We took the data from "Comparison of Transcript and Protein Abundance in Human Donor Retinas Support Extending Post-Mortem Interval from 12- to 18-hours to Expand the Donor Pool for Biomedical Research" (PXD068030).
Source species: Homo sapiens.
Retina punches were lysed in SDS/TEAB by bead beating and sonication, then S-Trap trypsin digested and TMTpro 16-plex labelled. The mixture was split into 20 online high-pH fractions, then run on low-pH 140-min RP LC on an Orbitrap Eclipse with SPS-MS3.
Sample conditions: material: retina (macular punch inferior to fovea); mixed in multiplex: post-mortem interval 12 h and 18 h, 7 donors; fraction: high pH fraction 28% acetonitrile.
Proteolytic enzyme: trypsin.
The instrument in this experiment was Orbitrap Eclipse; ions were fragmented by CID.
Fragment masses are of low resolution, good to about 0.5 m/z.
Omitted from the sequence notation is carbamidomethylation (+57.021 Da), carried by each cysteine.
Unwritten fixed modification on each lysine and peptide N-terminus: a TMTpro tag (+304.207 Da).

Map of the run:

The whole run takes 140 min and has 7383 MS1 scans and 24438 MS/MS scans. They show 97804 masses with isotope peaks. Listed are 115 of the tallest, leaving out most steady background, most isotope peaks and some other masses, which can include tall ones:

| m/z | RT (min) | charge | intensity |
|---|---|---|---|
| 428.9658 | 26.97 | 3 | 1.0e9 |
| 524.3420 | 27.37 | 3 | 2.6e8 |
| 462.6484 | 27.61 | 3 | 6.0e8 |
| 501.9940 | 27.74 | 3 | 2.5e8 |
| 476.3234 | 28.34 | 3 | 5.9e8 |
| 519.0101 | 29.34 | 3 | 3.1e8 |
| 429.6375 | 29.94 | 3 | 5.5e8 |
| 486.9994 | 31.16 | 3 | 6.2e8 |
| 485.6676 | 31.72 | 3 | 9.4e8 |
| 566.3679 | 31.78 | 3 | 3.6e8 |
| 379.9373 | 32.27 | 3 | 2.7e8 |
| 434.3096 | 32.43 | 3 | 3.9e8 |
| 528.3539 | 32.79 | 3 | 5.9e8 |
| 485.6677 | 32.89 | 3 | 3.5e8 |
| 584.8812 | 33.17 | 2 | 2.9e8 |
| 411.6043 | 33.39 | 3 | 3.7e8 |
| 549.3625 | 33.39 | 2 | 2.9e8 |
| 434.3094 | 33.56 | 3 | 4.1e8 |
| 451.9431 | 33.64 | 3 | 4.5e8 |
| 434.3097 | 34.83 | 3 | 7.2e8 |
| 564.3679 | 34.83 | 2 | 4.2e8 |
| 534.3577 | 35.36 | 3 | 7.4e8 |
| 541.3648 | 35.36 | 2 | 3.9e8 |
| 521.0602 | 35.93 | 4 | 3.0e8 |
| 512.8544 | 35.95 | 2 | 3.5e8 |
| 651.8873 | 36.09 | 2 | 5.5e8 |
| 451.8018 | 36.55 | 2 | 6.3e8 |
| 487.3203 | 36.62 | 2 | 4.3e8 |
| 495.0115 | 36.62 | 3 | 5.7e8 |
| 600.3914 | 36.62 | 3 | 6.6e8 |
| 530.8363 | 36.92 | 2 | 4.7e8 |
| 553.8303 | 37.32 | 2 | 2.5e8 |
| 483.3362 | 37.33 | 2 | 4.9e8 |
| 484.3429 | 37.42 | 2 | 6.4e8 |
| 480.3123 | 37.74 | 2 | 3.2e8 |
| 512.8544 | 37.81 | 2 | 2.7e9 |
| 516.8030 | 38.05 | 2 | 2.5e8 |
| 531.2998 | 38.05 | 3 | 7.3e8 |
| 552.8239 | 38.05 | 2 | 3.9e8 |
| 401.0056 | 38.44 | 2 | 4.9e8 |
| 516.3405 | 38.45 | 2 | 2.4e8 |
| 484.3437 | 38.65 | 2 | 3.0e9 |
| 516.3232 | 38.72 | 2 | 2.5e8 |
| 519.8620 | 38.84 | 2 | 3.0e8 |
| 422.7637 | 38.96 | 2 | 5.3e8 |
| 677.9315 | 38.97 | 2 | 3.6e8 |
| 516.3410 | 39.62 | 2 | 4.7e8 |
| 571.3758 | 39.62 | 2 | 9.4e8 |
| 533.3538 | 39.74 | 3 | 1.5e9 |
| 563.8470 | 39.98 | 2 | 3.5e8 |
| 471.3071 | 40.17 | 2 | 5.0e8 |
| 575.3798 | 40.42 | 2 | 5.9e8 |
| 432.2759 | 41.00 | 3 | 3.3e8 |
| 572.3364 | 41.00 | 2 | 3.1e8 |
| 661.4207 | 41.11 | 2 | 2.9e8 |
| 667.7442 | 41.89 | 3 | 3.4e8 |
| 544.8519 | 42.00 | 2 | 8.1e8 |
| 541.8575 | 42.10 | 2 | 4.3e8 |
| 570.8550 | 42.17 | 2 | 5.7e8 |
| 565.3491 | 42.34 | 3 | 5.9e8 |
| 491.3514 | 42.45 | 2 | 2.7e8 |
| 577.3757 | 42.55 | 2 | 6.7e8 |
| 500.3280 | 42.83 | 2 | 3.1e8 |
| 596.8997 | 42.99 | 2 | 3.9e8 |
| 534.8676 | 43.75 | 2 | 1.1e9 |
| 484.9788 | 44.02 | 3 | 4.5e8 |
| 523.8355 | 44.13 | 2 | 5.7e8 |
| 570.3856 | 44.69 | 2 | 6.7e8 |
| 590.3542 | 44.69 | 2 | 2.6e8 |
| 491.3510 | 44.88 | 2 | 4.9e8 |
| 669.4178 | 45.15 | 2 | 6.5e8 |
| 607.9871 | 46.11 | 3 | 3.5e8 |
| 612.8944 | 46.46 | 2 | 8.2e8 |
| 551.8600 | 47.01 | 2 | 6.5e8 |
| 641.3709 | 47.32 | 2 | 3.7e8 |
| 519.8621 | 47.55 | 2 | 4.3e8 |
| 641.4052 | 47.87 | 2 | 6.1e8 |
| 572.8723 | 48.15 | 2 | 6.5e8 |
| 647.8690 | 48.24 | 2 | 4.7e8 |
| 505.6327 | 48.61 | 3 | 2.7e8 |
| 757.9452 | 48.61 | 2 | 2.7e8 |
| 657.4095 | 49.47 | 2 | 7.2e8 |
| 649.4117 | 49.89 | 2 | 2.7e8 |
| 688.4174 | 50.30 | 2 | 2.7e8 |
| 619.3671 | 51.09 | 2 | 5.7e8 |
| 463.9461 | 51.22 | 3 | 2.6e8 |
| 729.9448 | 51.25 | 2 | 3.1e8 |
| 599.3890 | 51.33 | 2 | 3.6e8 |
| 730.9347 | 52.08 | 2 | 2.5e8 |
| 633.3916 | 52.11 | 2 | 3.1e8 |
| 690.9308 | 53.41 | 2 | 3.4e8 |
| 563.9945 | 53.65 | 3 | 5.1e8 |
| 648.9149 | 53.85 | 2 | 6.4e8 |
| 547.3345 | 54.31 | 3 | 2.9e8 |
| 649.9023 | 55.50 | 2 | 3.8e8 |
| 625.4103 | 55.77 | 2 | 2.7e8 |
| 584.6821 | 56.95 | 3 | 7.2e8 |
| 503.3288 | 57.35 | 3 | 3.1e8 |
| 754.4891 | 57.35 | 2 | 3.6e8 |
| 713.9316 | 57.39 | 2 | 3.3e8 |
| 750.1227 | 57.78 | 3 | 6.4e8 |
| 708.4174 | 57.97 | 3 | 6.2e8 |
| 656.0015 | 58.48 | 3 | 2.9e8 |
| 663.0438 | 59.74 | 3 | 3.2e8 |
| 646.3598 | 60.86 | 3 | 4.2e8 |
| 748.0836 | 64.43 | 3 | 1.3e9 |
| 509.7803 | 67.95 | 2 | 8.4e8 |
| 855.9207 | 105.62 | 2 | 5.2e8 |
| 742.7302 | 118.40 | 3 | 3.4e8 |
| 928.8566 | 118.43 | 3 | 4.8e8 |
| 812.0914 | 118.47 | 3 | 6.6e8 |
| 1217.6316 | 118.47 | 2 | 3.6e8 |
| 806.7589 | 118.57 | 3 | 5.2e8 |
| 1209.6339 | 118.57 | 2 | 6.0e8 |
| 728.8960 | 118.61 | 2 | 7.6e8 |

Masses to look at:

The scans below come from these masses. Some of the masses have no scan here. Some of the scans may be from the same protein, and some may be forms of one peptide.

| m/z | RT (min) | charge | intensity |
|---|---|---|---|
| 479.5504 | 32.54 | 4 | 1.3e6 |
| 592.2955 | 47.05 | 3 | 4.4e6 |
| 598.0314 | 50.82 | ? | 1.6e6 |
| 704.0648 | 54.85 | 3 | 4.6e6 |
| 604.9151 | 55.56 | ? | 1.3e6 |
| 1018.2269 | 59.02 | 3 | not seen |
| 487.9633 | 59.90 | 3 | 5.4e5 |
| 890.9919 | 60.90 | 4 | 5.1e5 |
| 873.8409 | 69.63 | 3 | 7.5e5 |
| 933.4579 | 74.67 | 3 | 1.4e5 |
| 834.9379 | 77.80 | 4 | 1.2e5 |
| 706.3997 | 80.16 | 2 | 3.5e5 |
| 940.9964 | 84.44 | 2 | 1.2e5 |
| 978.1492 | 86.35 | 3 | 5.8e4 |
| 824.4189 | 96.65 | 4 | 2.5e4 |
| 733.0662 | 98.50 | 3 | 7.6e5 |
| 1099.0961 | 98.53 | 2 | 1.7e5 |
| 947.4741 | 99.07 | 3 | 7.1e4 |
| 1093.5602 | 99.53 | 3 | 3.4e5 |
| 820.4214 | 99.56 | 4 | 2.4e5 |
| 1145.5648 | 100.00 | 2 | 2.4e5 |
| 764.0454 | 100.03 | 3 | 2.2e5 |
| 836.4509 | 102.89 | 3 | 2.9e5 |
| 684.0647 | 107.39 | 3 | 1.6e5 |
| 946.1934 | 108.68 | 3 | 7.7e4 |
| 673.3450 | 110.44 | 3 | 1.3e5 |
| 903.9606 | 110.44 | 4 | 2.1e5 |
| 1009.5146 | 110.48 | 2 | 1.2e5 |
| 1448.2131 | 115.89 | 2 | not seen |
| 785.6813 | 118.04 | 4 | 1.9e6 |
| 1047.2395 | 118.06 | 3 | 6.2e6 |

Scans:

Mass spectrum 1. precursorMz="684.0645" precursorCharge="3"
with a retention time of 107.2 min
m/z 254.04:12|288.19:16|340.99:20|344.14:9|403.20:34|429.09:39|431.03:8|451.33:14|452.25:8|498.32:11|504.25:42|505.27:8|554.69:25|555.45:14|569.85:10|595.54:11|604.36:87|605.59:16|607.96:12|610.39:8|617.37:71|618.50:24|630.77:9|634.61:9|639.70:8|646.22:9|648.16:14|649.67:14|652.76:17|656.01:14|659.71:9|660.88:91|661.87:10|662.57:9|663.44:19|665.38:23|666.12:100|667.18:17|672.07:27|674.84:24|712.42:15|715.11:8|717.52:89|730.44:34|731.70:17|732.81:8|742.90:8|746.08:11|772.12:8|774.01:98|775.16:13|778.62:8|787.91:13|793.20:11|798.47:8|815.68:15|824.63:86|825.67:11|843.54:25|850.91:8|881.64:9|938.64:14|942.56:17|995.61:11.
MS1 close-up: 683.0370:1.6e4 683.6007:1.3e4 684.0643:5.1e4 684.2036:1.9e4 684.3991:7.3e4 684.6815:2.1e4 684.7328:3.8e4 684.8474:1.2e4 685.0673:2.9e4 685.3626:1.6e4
Best candidate: VLEM[Oxidation]SDIVLLITDIR [99%]
From: Guanine nucleotide-binding protein-like 1 (GNL1, P36915)
Labelled peaks: 288.19 is y2; 403.20 is y3; 504.25 is y4; 617.37 is y5; 730.44 is y6; 843.54 is y7; 942.56 is y8; 995.61 is b6; 554.69 is b7^2+; 604.36 is b8^2+; 660.88 is b9^2+; 717.52 is b10^2+; 774.01 is b11^2+; 824.63 is b12^2+; 938.64 is b14^2+; 712.42 is y6-18; 505.27 is y4 13C; 618.50 is y5 13C

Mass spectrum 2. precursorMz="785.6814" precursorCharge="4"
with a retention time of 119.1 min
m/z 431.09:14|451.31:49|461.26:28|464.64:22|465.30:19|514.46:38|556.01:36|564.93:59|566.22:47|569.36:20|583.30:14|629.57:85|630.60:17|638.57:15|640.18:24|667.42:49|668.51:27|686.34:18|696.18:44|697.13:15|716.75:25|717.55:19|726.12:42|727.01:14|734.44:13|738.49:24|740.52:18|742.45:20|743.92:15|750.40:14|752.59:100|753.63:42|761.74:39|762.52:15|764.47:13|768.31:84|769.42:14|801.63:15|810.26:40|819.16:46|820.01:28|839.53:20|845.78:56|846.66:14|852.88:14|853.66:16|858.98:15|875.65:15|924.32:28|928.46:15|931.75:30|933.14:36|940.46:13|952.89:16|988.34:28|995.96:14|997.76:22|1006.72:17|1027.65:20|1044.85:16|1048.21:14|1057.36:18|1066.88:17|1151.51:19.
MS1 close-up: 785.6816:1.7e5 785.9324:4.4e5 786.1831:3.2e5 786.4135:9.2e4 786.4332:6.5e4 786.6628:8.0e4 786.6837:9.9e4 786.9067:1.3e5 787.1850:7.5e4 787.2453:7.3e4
Best candidate: GVPQIEVTFDIDAN[Deamidated]GILNVTATDK [85%] / something unlisted [15%]
From: Heat shock 70 kDa protein 1A (HSPA1A, P0DMV8) (or a close relative)
Labelled peaks: 451.31 is y1; 566.22 is y2; 667.42 is y3; 738.49 is y4; 839.53 is y5; 583.30 is y8^2+; 726.12 is y11^2+; 761.74 is y12^2+; 819.16 is y13^2+; 875.65 is y14^2+; 933.14 is y15^2+; 1006.72 is y16^2+; 1057.36 is y17^2+; 461.26 is b2; 686.34 is b4; 928.46 is b6; 1027.65 is b7; 810.26 is b12^2+; 845.78 is b13^2+; 931.75 is b15^2+; 1044.85 is b17^2+; 752.59 is b11^2+ or y12-18^2+; 668.51 is y3 13C

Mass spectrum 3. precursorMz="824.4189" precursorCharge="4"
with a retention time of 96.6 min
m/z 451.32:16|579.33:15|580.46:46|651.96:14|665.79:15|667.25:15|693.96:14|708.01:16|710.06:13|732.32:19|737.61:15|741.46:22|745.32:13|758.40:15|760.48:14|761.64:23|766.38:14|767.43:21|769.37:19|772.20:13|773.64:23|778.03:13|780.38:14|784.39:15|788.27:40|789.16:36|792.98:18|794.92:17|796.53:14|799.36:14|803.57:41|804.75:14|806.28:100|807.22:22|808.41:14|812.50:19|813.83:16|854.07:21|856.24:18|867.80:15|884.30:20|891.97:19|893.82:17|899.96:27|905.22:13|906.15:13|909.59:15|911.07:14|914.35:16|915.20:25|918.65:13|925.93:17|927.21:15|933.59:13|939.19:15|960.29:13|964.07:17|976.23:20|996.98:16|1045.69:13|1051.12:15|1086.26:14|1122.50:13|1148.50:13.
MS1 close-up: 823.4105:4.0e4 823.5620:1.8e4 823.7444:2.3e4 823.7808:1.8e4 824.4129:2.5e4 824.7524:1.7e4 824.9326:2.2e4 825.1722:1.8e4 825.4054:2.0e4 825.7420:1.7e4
Best candidate: NFAM[Oxidation]IGLGCGEGGEIIVTDMDTIEK [70%] / NFAMIGLGCGEGGEIIVTDM[Oxidation]DTIEK [20%]
The doubt is over which residue is modified.
From: Ubiquitin-like modifier-activating enzyme 1 (UBA1, P22314)
Labelled peaks under the best match: 451.32 is y1; 580.46 is y2; 909.59 is y5; 856.24 is y12^2+; 1086.26 is y17^2+; 784.39 is b4; 792.98 is b13^2+; 766.38 is b4-18

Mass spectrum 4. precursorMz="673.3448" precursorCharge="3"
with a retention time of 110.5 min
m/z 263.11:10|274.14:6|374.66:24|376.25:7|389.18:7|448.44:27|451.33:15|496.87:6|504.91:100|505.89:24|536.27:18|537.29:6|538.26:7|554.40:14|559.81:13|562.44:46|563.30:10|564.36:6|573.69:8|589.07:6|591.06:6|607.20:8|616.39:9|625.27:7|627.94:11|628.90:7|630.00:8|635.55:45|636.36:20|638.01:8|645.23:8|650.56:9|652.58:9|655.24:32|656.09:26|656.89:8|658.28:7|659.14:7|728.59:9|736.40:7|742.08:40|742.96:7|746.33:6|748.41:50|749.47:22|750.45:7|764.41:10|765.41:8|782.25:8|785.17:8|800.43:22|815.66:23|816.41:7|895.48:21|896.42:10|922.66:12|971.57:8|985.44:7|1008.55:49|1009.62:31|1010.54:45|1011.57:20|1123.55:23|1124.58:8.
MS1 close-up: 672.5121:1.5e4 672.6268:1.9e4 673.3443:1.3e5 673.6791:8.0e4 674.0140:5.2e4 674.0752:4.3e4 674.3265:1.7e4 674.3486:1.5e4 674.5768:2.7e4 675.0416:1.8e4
Best candidate: NSELFDPFDLFDVR [99%]
From: Guanine nucleotide exchange factor VAV2 (VAV2, P52735)
Labelled peaks: 274.14 is y2; 389.18 is y3; 536.27 is y4; 764.41 is y6; 1008.55 is y8; 504.91 is y8^2+; 1123.55 is y9; 562.44 is y9^2+; 800.43 is y13^2+; 748.41 is b4; 895.48 is b5; 448.44 is b5^2+; 1010.54 is b6; 554.40 is b7^2+; 627.94 is b8^2+; 742.08 is b10^2+; 815.66 is b11^2+; 922.66 is b13^2+; 746.33 is y6-18; 537.29 is y4 13C; 749.47 is b4 13C; 896.42 is b5 13C; 1009.62 is y8 13C; 1011.57 is b6 13C; 1124.58 is y9 13C

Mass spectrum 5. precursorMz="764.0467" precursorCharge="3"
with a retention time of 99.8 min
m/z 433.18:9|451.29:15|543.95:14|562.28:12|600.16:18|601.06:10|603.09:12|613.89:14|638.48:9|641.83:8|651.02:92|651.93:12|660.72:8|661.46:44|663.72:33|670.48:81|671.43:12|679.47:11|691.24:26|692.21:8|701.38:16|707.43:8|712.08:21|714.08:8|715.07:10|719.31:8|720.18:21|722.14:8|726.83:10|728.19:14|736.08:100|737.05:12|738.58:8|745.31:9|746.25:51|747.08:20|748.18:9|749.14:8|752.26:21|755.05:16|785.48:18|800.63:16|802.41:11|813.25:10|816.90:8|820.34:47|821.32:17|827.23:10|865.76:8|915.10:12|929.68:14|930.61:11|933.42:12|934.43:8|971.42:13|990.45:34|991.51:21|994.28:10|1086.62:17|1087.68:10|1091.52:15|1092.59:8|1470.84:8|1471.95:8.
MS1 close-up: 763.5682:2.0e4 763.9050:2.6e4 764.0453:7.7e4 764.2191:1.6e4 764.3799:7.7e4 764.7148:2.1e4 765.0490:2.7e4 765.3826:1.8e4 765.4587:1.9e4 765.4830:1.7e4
Best candidate: LGYFWDLTGIEEEEER [99%]
From: Anoctamin-2 (ANO2, Q9NQ90)
Labelled peaks: 433.18 is y3; 562.28 is y4; 691.24 is y5; 820.34 is y6; 933.42 is y7; 990.45 is y8; 1091.52 is y9; 603.09 is y10^2+; 827.23 is y13^2+; 638.48 is b3; 785.48 is b4; 971.42 is b5; 1086.62 is b6; 651.02 is b8^2+; 679.47 is b9^2+; 1470.84 is b10; 736.08 is b10^2+; 800.63 is b11^2+; 929.68 is b13^2+; 994.28 is b14^2+; 641.83 is b8-18^2+; 670.48 is b9-18^2+; 692.21 is y5 13C; 821.32 is y6 13C; 934.43 is y7 13C; 991.51 is y8 13C; 1087.68 is b6 13C; 1092.59 is y9 13C; 1471.95 is b10 13C

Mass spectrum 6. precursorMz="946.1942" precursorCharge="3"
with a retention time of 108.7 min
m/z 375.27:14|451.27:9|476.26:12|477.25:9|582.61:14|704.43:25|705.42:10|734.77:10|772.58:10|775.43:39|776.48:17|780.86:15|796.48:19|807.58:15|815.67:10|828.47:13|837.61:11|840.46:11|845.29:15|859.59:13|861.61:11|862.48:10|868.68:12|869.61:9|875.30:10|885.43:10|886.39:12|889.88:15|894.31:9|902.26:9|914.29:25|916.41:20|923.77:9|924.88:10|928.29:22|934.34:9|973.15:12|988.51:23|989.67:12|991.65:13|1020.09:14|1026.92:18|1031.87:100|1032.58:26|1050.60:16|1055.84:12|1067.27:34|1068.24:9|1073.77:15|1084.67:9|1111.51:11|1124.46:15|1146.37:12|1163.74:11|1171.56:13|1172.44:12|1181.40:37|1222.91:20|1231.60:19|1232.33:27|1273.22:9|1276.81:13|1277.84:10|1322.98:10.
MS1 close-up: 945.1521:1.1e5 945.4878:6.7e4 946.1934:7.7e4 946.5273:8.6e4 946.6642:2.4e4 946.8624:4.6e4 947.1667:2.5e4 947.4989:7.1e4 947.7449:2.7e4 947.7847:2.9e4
Best candidate: IIYLN[Deamidated]QLLQEDSLNVADLTSLR [70%] / IIYLNQ[Deamidated]LLQEDSLNVADLTSLR [20%]
The doubt is over which residue is modified.
From: Proteasome activator complex subunit 2 (PSME2, Q9UL46)
Labelled peaks under the best match: 375.27 is y3; 476.26 is y4; 704.43 is y6; 775.43 is y7; 988.51 is y9; 780.86 is y14^2+; 837.61 is y15^2+; 894.31 is y16^2+; 807.58 is b4; 1050.60 is b6; 1163.74 is b7; 1276.81 is b8; 868.68 is b12^2+; 1031.87 is b15^2+; 1067.27 is b16^2+; 1181.40 is b18^2+; 1231.60 is b19^2+; 1032.58 is b6-18; 859.59 is b12-18^2+; 973.15 is b14-18^2+; 705.42 is y6 13C; 776.48 is y7 13C; 989.67 is y9 13C; 1277.84 is b8 13C

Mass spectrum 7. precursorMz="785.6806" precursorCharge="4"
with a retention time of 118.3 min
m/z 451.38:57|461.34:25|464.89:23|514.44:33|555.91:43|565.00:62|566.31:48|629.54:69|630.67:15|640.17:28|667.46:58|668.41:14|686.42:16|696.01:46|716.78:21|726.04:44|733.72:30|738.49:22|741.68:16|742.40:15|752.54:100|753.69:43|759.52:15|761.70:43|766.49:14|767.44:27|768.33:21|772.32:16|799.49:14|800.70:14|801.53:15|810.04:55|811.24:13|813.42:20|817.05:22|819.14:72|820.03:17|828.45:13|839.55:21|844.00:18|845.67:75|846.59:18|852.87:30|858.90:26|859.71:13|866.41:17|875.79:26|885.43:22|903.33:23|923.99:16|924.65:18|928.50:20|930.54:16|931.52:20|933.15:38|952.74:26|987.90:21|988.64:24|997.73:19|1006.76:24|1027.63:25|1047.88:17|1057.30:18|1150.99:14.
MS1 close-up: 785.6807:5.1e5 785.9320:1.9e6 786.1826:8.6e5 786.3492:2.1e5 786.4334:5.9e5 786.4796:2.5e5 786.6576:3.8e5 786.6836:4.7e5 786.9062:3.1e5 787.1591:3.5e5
Same precursor as scan 2. Recurring here: that scan's y5, y11^2+, y12^2+, y13^2+, y14^2+, y15^2+, y16^2+ and y17^2+.
Best candidate: GVPQIEVTFDIDAN[Deamidated]GILNVTATDK [95%]
From: Heat shock 70 kDa protein 1A (HSPA1A, P0DMV8) (or a close relative)
Labelled peaks: 451.38 is y1; 566.31 is y2; 667.46 is y3; 738.49 is y4; 839.55 is y5; 726.04 is y11^2+; 761.70 is y12^2+; 819.14 is y13^2+; 875.79 is y14^2+; 933.15 is y15^2+; 1006.76 is y16^2+; 1057.30 is y17^2+; 461.34 is b2; 686.42 is b4; 799.49 is b5; 928.50 is b6; 1027.63 is b7; 810.04 is b12^2+; 845.67 is b13^2+; 931.52 is b15^2+

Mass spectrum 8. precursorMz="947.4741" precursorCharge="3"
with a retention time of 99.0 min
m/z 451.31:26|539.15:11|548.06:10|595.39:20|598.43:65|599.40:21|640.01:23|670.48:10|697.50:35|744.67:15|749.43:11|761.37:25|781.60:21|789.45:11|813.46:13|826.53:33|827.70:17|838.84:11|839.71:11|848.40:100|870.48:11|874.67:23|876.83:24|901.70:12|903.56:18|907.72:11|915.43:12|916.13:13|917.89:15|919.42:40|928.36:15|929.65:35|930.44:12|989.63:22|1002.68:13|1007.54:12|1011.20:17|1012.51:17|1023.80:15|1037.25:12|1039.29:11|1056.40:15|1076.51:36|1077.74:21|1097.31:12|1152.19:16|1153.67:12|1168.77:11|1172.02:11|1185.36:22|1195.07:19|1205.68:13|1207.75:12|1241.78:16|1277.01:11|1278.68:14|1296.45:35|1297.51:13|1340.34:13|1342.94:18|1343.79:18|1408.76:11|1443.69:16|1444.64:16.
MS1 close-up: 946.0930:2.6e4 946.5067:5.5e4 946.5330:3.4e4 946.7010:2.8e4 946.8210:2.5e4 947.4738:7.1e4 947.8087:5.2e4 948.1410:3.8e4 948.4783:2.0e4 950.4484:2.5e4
Best candidate: TETIEESLAEFTEQFNQLHNR [99%]
From: Cyclin-dependent kinase 18 (CDK18, Q07002)
Labelled peaks: 539.15 is y4; 928.36 is y7; 1056.40 is y8; 917.89 is y15^2+; 1153.67 is y19^2+; 749.43 is b4; 1007.54 is b6; 1207.75 is b8; 1278.68 is b9; 1277.01 is b19^2+; 1076.51 is b7-18

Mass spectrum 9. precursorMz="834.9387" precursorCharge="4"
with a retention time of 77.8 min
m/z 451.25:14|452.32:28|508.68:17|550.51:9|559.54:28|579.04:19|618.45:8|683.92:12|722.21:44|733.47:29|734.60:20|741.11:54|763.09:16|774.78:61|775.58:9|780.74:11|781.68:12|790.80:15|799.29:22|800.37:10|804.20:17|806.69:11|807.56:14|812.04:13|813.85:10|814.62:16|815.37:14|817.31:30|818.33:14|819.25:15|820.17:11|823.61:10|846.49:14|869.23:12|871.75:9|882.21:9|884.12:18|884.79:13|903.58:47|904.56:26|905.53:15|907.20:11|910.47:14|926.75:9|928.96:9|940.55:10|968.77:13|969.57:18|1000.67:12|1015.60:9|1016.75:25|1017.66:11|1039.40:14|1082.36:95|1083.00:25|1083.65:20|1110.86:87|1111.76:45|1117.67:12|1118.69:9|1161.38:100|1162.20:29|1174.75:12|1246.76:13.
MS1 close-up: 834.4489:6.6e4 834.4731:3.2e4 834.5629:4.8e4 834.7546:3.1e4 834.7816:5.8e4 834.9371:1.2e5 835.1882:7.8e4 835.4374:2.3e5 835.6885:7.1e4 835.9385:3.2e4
Best candidate: EALDLGITGPEGIEISRPEELEAEATHR [99%]
From: Dihydropyrimidinase-related protein 5 (DPYSL5, Q9BPU6)
Labelled peaks: 763.09 is y13^2+; 884.12 is y15^2+; 940.55 is y16^2+; 1082.36 is y19^2+; 1110.86 is y20^2+; 741.11 is y20^3+; 1161.38 is y21^2+; 774.78 is y21^3+; 618.45 is b3; 733.47 is b4; 846.49 is b5; 903.58 is b6; 1016.75 is b7; 1117.67 is b8; 1174.75 is b9; 907.20 is b15^2+ or y25^3+; 904.56 is b6 13C; 1017.66 is b7 13C; 1118.69 is b8 13C

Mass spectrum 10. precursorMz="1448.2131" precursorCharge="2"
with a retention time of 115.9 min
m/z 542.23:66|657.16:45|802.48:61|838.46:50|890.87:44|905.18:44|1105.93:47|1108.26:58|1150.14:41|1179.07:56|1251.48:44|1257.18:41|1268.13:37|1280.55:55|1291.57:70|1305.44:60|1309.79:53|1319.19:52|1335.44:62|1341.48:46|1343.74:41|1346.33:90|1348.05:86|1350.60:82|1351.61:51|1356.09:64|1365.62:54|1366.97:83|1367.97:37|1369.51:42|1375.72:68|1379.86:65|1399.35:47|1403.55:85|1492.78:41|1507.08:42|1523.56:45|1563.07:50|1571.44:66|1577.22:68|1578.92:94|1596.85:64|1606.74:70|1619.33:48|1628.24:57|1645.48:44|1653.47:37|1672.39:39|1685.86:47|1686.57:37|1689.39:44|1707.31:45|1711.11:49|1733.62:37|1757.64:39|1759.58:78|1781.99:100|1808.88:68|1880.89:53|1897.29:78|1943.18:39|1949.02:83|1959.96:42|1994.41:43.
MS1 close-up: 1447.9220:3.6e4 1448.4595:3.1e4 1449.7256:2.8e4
Best candidate: no peptide assigned

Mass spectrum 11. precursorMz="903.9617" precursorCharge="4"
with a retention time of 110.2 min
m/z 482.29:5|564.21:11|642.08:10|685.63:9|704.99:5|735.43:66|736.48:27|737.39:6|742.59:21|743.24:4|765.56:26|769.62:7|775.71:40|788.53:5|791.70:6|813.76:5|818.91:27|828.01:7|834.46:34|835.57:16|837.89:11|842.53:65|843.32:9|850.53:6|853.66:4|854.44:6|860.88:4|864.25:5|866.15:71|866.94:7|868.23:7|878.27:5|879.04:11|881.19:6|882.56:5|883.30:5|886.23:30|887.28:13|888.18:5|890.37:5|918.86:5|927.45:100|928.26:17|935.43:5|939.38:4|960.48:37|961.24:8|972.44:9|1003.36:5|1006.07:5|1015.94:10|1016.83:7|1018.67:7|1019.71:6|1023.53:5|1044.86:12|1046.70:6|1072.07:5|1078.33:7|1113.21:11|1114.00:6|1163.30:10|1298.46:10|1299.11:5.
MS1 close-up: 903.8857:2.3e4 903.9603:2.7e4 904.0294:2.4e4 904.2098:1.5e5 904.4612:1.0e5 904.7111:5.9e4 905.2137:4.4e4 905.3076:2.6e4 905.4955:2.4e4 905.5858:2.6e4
Best candidate: SLRDDYEVSCPELDQLVEAALAVPGVYGSR [90%]
From: Galactokinase (GALK1, P51570)
Labelled peaks: 482.29 is y4; 735.43 is y7; 834.46 is y8; 1018.67 is y10; 642.08 is b8^2+; 685.63 is b9^2+; 765.56 is b10^2+; 1113.21 is b16^2+; 1298.46 is b20^2+; 564.21 is y5-17; 742.59 is y15-18^2+; 736.48 is y7 13C; 835.57 is y8 13C

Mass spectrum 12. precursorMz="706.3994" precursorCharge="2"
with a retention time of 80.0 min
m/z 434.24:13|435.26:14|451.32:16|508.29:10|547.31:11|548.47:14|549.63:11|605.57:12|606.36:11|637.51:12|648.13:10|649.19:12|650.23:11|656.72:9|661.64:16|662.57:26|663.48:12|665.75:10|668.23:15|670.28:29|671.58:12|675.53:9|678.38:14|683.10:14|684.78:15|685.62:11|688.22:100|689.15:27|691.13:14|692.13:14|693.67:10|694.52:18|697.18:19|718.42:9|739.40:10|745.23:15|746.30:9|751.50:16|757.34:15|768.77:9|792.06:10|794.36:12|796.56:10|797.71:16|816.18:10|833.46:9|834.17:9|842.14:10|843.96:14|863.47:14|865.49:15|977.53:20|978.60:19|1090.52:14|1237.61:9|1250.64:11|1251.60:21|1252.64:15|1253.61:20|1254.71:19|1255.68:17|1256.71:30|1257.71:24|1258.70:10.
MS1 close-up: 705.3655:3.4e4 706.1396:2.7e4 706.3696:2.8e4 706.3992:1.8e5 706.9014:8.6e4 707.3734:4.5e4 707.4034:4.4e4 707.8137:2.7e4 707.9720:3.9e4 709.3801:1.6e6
Best candidate: ELFGPELFR [90%]
From: Replication factor C subunit 4 (RFC4, P35249)
Labelled peaks: 435.26 is y3; 718.42 is y6; 865.49 is y7; 978.60 is y8; 434.24 is b1; 694.52 is b3; 751.50 is b4; 977.53 is b6; 547.31 is b2 or y4-17

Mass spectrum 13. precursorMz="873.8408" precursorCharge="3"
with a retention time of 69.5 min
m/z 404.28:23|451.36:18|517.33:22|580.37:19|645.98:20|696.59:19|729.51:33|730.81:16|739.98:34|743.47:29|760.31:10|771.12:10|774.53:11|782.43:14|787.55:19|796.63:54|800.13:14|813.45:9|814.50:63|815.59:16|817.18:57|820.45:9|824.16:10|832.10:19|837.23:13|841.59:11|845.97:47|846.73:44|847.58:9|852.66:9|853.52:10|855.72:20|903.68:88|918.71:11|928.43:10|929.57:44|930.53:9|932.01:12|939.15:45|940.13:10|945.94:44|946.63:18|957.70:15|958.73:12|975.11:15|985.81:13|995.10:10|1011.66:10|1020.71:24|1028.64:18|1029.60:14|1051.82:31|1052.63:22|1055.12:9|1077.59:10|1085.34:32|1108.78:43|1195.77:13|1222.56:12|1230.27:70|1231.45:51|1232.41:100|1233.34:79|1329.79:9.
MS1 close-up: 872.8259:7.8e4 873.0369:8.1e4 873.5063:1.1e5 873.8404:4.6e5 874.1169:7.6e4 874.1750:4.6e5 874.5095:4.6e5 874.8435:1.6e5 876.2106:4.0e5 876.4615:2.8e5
Best candidate: VLPDKETSLVDAYEK [99%]
From: Dihydropyrimidinase-related protein 5 (DPYSL5, Q9BPU6)
Labelled peaks: 451.36 is y1; 580.37 is y2; 743.47 is y3; 814.50 is y4; 929.57 is y5; 1028.64 is y6; 1329.79 is y9; 945.94 is y11^2+; 1108.78 is y14^2+; 404.28 is b1; 517.33 is b2; 729.51 is b4; 645.98 is b6^2+; 696.59 is b7^2+; 739.98 is b8^2+; 796.63 is b9^2+; 845.97 is b10^2+; 903.68 is b11^2+; 939.15 is b12^2+; 1020.71 is b13^2+; 1085.34 is b14^2+; 787.55 is b9-18^2+; 837.23 is b10-18^2+; 1011.66 is b13-18^2+ or y6-17; 815.59 is y4 13C; 930.53 is y5 13C; 1029.60 is y6 13C

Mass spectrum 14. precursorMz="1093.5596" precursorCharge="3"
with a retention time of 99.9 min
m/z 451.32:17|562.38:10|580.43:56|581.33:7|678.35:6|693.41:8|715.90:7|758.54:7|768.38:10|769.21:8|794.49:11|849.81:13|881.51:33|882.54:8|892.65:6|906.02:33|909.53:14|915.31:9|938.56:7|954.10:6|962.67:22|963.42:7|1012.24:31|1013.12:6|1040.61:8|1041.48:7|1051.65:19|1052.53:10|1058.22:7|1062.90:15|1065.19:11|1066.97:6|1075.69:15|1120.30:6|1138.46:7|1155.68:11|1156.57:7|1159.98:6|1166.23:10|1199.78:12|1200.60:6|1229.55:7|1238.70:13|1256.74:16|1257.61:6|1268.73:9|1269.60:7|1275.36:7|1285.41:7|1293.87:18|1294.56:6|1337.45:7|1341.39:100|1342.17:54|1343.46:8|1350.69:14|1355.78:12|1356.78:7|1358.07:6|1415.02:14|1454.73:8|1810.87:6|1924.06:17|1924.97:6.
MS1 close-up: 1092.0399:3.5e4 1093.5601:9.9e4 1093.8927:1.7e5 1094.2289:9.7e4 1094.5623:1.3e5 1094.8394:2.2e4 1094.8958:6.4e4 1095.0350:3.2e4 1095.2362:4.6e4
Best candidate: NFAMIGLGCGEGGEIIVTDMDTIEK [99%]
From: Ubiquitin-like modifier-activating enzyme 1 (UBA1, P22314)
Labelled peaks: 451.32 is y1; 580.43 is y2; 693.41 is y3; 794.49 is y4; 909.53 is y5; 1040.61 is y6; 1155.68 is y7; 1256.74 is y8; 1355.78 is y9; 678.35 is y9^2+; 1199.78 is y20^2+; 768.38 is b4; 881.51 is b5; 938.56 is b6; 1051.65 is b7; 1268.73 is b9; 1454.73 is b11; 849.81 is b14^2+; 1810.87 is b15; 906.02 is b15^2+; 1924.06 is b16; 962.67 is b16^2+; 1012.24 is b17^2+; 1062.90 is b18^2+; 1120.30 is b19^2+; 1293.87 is b22^2+; 1415.02 is b24^2+; 562.38 is y2-18; 1238.70 is y8-18; 1341.39 is b23-18^2+; 581.33 is y2 13C; 882.54 is b5 13C; 1041.48 is y6 13C; 1052.53 is b7 13C; 1156.57 is y7 13C; 1257.61 is y8 13C; 1269.60 is b9 13C; 1356.78 is y9 13C; 1924.97 is b16 13C

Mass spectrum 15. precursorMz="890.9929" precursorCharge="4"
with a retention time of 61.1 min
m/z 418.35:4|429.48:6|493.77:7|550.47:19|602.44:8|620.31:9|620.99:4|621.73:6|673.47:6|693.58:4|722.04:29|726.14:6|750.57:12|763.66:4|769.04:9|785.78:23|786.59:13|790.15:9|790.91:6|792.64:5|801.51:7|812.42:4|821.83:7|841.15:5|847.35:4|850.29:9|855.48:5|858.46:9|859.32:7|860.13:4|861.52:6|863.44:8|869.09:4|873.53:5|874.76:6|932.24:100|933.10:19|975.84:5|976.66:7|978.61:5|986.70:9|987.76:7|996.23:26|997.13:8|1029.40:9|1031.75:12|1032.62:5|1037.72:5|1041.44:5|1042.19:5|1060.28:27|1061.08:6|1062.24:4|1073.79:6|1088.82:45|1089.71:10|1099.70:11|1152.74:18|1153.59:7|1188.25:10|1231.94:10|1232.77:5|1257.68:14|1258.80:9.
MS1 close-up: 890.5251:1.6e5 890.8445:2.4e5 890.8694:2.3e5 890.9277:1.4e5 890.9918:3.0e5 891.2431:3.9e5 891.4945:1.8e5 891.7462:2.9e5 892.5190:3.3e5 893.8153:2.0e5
Best candidate: ILAAQGQLSAQGGAQPSVEAPAAPRPTATQLTR [98%]
From: Mitochondrial glutamate carrier 1 (SLC25A22, Q9H936)
Labelled peaks: 932.24 is y18^2+; 996.23 is y19^2+; 1031.75 is y20^2+; 1060.28 is y21^2+; 1088.82 is y22^2+; 1152.74 is y23^2+; 769.04 is y23^3+; 1188.25 is y24^2+; 1231.94 is y25^2+; 418.35 is b1; 602.44 is b3; 673.47 is b4; 801.51 is b5; 858.46 is b6; 986.70 is b7; 1099.70 is b8; 550.47 is b8^2+; 1257.68 is b10; 722.04 is b12^2+; 750.57 is b13^2+; 790.15 is y7 or y15^2+; 987.76 is b7 13C; 1258.80 is b10 13C

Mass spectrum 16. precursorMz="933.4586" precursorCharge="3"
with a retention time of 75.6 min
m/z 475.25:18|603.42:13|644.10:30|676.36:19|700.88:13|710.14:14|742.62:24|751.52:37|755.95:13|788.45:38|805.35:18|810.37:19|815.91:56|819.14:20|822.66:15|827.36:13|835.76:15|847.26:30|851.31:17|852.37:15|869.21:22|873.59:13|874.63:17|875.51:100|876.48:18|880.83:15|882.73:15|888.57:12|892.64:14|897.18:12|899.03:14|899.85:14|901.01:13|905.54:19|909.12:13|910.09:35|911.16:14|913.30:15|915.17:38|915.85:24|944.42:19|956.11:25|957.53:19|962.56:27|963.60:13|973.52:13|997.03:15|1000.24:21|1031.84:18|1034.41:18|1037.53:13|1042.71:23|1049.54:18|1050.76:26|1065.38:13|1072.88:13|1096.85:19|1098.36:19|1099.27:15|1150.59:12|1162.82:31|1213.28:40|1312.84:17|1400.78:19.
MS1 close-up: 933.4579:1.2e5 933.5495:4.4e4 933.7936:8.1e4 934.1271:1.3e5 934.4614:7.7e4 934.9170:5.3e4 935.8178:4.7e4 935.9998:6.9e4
Best candidate: DYAGVFSDAGLTFTSSSGQQTAQR [99%]
From: Complement C3 (C3, P01024)
Labelled peaks: 475.25 is y4; 603.42 is y5; 788.45 is y7; 875.51 is y8; 962.56 is y9; 1049.54 is y10; 1150.59 is y11; 957.53 is b6; 1400.78 is b11; 751.52 is b12^2+; 1162.82 is b20^2+; 1213.28 is b21^2+; 1312.84 is b23^2+; 815.91 is b13-18^2+; 910.09 is b15-18^2+; 997.03 is b17-18^2+; 876.48 is y8 13C; 963.60 is y9 13C

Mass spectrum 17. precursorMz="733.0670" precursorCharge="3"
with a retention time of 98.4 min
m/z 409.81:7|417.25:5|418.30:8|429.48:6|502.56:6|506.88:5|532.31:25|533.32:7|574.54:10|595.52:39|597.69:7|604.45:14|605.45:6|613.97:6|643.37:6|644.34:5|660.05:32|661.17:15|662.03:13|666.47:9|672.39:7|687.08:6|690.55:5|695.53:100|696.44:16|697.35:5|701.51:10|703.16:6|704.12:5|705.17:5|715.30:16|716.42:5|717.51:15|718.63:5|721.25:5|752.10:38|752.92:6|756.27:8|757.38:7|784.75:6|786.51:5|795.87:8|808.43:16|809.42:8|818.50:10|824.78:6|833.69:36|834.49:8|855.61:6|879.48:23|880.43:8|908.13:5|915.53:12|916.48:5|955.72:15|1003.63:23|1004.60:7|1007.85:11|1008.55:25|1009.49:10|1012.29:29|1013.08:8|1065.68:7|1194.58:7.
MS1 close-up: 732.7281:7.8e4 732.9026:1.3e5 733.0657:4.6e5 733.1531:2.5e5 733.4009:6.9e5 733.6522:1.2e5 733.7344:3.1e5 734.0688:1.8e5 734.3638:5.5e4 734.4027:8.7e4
Best candidate: SLVLTGQWEALYDEIR [99%]
From: Deoxyribose-phosphate aldolase (DERA, Q9Y315)
Labelled peaks: 417.25 is y3; 532.31 is y4; 808.43 is y6; 879.48 is y7; 1008.55 is y8; 1194.58 is y9; 690.55 is y11^2+; 604.45 is b3; 717.51 is b4; 818.50 is b5; 1003.63 is b7; 595.52 is b8^2+; 660.05 is b9^2+; 695.53 is b10^2+; 752.10 is b11^2+; 833.69 is b12^2+; 955.72 is b14^2+; 1012.29 is b15^2+; 533.32 is y4 13C; 605.45 is b3 13C; 718.63 is b4 13C; 809.42 is y6 13C; 880.43 is y7 13C; 1004.60 is b7 13C; 1009.49 is y8 13C

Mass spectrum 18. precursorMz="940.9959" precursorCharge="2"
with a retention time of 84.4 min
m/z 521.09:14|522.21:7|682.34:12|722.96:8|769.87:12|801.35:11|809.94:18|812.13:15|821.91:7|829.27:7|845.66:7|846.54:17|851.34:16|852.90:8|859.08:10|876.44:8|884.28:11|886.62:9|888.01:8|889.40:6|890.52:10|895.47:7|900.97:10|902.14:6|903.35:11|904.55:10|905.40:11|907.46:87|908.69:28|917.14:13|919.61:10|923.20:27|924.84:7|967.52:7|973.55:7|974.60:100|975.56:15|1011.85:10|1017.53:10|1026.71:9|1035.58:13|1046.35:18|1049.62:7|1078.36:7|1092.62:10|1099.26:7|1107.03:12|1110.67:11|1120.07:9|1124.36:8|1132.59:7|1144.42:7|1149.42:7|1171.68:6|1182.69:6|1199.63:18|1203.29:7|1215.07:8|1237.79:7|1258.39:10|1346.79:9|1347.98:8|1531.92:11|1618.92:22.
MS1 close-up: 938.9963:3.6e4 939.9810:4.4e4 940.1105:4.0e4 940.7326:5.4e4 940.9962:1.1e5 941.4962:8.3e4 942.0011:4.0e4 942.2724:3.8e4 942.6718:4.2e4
Best candidate: VGGTNLGAPGAFGQSPF [99%]
From: Far upstream element-binding protein 3 (FUBP3, Q96I24)
Labelled peaks: 682.34 is y6; 907.46 is y9; 1035.58 is y11; 846.54 is b6; 903.35 is b7; 974.60 is b8; 1199.63 is b11; 1346.79 is b12; 1531.92 is b14; 1618.92 is b15; 889.40 is y9-18; 890.52 is y9-17; 1017.53 is y11-18; 886.62 is b7-17; 1110.67 is b10-18; 1182.69 is b11-17; 1171.68 is a11; 975.56 is b8 13C; 1347.98 is b12 13C

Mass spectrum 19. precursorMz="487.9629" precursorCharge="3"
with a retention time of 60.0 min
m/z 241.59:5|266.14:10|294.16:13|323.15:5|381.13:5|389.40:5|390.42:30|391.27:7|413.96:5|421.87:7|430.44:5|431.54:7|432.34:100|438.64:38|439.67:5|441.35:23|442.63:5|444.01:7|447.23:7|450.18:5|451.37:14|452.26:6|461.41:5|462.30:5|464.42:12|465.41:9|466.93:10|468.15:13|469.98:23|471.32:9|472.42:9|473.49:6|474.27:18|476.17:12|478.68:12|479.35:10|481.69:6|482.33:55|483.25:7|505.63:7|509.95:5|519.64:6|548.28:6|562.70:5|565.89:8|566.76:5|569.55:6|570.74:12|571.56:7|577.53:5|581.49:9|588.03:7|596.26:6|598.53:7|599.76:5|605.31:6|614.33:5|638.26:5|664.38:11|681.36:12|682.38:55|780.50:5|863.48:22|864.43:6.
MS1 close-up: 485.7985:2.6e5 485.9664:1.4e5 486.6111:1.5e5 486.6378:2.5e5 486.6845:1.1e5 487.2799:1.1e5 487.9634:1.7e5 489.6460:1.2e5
Best candidate: AAAYVTVPPLR [99%]
From: Dihydropyrimidinase-related protein 5 (DPYSL5, Q9BPU6)
Labelled peaks: 482.33 is y4; 581.49 is y5; 682.38 is y6; 447.23 is b2; 681.36 is b4; 780.50 is b5; 441.35 is b6^2+; 863.48 is b6-18; 432.34 is b6-18^2+; 664.38 is y6-18 or b4-17; 483.25 is y4 13C; 864.43 is b6-18 13C

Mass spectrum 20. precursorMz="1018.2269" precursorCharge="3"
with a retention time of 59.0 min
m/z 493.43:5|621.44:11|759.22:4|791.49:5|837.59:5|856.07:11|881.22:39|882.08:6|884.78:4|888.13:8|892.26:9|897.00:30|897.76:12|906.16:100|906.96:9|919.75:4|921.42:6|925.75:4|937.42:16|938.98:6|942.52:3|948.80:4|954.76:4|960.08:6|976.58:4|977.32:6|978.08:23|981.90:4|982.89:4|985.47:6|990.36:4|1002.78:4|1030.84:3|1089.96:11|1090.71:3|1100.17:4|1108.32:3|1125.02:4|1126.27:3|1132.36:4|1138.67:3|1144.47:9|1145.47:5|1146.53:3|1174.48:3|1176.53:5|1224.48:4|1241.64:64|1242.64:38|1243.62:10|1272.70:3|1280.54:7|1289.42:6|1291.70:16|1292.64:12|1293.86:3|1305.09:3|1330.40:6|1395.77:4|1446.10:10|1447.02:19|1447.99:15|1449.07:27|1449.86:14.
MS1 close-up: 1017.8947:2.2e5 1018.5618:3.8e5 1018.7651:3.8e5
Best candidate: STPSLSVLSDSKPPPSTYQQAPR with an M+1 precursor [99%]
From: Actin-binding LIM protein 2 (ABLIM2, Q6H8Q1)
Labelled peaks: 1144.47 is y10; 1241.64 is y11; 621.44 is y11^2+; 837.59 is y12^2+; 881.22 is y13^2+; 493.43 is b2; 976.58 is b7; 1291.70 is b10; 906.16 is b12^2+; 954.76 is b13^2+; 897.00 is b12-18^2+; 1145.47 is y10 13C; 1242.64 is y11 13C; 1292.64 is b10 13C

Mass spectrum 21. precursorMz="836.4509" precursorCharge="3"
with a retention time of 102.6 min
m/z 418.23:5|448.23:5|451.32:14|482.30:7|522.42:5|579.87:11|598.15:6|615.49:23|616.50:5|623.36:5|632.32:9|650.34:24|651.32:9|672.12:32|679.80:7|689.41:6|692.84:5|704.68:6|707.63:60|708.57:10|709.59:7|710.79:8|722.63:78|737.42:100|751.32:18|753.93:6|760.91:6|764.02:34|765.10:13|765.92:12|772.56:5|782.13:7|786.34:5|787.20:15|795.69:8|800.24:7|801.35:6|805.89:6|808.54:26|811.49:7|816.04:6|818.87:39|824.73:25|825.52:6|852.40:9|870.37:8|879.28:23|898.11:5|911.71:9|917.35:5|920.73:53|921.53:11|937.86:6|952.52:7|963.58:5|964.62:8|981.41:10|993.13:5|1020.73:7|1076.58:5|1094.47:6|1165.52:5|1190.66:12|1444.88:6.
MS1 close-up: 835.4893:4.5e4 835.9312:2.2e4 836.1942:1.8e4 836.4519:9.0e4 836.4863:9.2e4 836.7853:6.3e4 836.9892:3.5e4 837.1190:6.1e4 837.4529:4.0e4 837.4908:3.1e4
Best candidate: TLSNPLDLALALETTN[Deamidated]SLCR [85%] / something unlisted [15%]
From: SURP and G-patch domain-containing protein 2 (SUGP2, Q8IX01)
Labelled peaks: 448.23 is y3; 650.34 is y5; 751.32 is y6; 852.40 is y7; 981.41 is y8; 1094.47 is y9; 1165.52 is y10; 579.87 is b8^2+; 615.49 is b9^2+; 672.12 is b10^2+; 707.63 is b11^2+; 764.02 is b12^2+; 879.28 is b14^2+; 632.32 is y5-18; 1076.58 is y9-18; 920.73 is b15-18^2+; 651.32 is y5 13C

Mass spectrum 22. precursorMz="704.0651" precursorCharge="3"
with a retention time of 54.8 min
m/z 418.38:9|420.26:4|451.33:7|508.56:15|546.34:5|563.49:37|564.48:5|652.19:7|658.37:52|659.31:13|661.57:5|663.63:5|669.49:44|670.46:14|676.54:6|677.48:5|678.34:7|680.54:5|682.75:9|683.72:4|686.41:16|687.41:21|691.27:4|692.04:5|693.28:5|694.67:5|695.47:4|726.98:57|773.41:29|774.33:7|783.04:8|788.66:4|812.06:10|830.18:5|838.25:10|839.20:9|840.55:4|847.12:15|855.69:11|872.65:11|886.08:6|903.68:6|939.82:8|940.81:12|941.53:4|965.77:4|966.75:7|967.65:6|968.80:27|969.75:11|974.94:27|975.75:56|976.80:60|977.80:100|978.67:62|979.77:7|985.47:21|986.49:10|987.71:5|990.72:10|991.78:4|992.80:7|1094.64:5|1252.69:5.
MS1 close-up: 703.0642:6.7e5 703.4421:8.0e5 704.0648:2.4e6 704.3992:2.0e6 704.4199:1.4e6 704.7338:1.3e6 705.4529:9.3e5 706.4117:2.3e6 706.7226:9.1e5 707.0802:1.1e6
Best candidate: IQFKPDDGISPER [99%]
From: Far upstream element-binding protein 3 (FUBP3, Q96I24)
Labelled peaks: 658.37 is y6; 773.41 is y7; 985.47 is y9; 783.04 is y11^2+; 847.12 is y12^2+; 418.38 is b1; 546.34 is b2; 563.49 is b4^2+; 669.49 is b6^2+; 726.98 is b7^2+; 812.06 is b9^2+; 855.69 is b10^2+; 968.80 is b12^2+; 659.31 is y6 13C; 774.33 is y7 13C; 986.49 is y9 13C

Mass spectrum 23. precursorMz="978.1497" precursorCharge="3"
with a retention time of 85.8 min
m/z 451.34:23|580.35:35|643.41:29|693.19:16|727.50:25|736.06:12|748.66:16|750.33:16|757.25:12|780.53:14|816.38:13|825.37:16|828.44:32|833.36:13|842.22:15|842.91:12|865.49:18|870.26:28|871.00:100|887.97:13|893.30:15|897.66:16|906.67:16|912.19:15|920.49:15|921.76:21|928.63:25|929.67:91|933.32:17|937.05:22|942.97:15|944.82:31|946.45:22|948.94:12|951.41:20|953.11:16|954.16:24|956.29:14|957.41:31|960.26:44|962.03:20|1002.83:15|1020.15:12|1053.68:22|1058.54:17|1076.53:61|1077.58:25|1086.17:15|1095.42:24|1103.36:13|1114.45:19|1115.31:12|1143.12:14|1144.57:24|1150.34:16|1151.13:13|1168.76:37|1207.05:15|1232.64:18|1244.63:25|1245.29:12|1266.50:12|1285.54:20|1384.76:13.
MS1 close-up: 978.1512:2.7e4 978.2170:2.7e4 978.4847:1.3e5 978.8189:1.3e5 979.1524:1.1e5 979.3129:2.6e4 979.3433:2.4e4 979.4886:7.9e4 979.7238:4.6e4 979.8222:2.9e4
Best candidate: no confident match

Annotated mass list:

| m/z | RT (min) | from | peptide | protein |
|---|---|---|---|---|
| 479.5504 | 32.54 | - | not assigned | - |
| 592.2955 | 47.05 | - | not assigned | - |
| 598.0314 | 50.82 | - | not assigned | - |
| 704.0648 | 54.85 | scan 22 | IQFKPDDGISPER | FUBP3 |
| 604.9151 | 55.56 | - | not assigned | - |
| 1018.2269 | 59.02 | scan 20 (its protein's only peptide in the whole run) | STPSLSVLSDSKPPPSTYQQAPR with an M+1 precursor | ABLIM2 (rests on one peptide) |
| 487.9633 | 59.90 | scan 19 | AAAYVTVPPLR | DPYSL5 |
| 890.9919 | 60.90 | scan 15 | ILAAQGQLSAQGGAQPSVEAPAAPRPTATQLTR | SLC25A22 |
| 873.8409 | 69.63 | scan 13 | VLPDKETSLVDAYEK | DPYSL5 |
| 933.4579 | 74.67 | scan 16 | DYAGVFSDAGLTFTSSSGQQTAQR | C3 |
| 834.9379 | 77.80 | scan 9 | EALDLGITGPEGIEISRPEELEAEATHR | DPYSL5 |
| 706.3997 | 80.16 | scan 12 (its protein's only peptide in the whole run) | ELFGPELFR | RFC4 (rests on one peptide) |
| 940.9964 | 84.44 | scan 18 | VGGTNLGAPGAFGQSPF | FUBP3 |
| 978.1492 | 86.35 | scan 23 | not assigned | - |
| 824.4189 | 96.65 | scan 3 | NFAM[Oxidation]IGLGCGEGGEIIVTDMDTIEK (site uncertain) | UBA1 |
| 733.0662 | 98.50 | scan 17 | SLVLTGQWEALYDEIR | DERA |
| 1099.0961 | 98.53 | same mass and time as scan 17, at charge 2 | SLVLTGQWEALYDEIR | DERA |
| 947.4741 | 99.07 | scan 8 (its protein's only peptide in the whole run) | TETIEESLAEFTEQFNQLHNR | CDK18 (rests on one peptide) |
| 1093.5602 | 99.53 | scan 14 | NFAMIGLGCGEGGEIIVTDMDTIEK | UBA1 |
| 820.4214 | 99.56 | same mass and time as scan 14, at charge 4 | NFAMIGLGCGEGGEIIVTDMDTIEK | UBA1 |
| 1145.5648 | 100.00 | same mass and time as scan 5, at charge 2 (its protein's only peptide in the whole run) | LGYFWDLTGIEEEEER | ANO2 (rests on one peptide) |
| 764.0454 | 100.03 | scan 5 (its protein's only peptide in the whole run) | LGYFWDLTGIEEEEER | ANO2 (rests on one peptide) |
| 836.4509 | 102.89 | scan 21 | TLSNPLDLALALETTN[Deamidated]SLCR | SUGP2 |
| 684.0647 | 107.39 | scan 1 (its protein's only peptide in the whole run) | VLEM[Oxidation]SDIVLLITDIR | GNL1 (rests on one peptide) |
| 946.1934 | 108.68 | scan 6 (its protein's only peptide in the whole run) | IIYLN[Deamidated]QLLQEDSLNVADLTSLR (site uncertain) | PSME2 (rests on one peptide) |
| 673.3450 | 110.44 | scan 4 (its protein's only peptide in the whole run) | NSELFDPFDLFDVR | VAV2 (rests on one peptide) |
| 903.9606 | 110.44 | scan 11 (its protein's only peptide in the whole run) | SLRDDYEVSCPELDQLVEAALAVPGVYGSR | GALK1 (rests on one peptide) |
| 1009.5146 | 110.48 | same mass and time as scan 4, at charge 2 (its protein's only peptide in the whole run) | NSELFDPFDLFDVR | VAV2 (rests on one peptide) |
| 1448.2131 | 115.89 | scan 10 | not assigned | - |
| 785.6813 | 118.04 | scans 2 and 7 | GVPQIEVTFDIDAN[Deamidated]GILNVTATDK | HSPA1A (or a close relative) |
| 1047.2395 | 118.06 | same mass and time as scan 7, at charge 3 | GVPQIEVTFDIDAN[Deamidated]GILNVTATDK | HSPA1A (or a close relative) |

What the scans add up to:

- Scans 9, 13 and 19: 3 peptides of Dihydropyrimidinase-related protein 5 (DPYSL5, Q9BPU6). These scans cover residues 101-115, 204-231 and 291-301 of its 564 residues.
- Scans 18 and 22: 2 peptides of Far upstream element-binding protein 3 (FUBP3, Q96I24). These scans cover residues 287-299 and 425-441 of its 572 residues.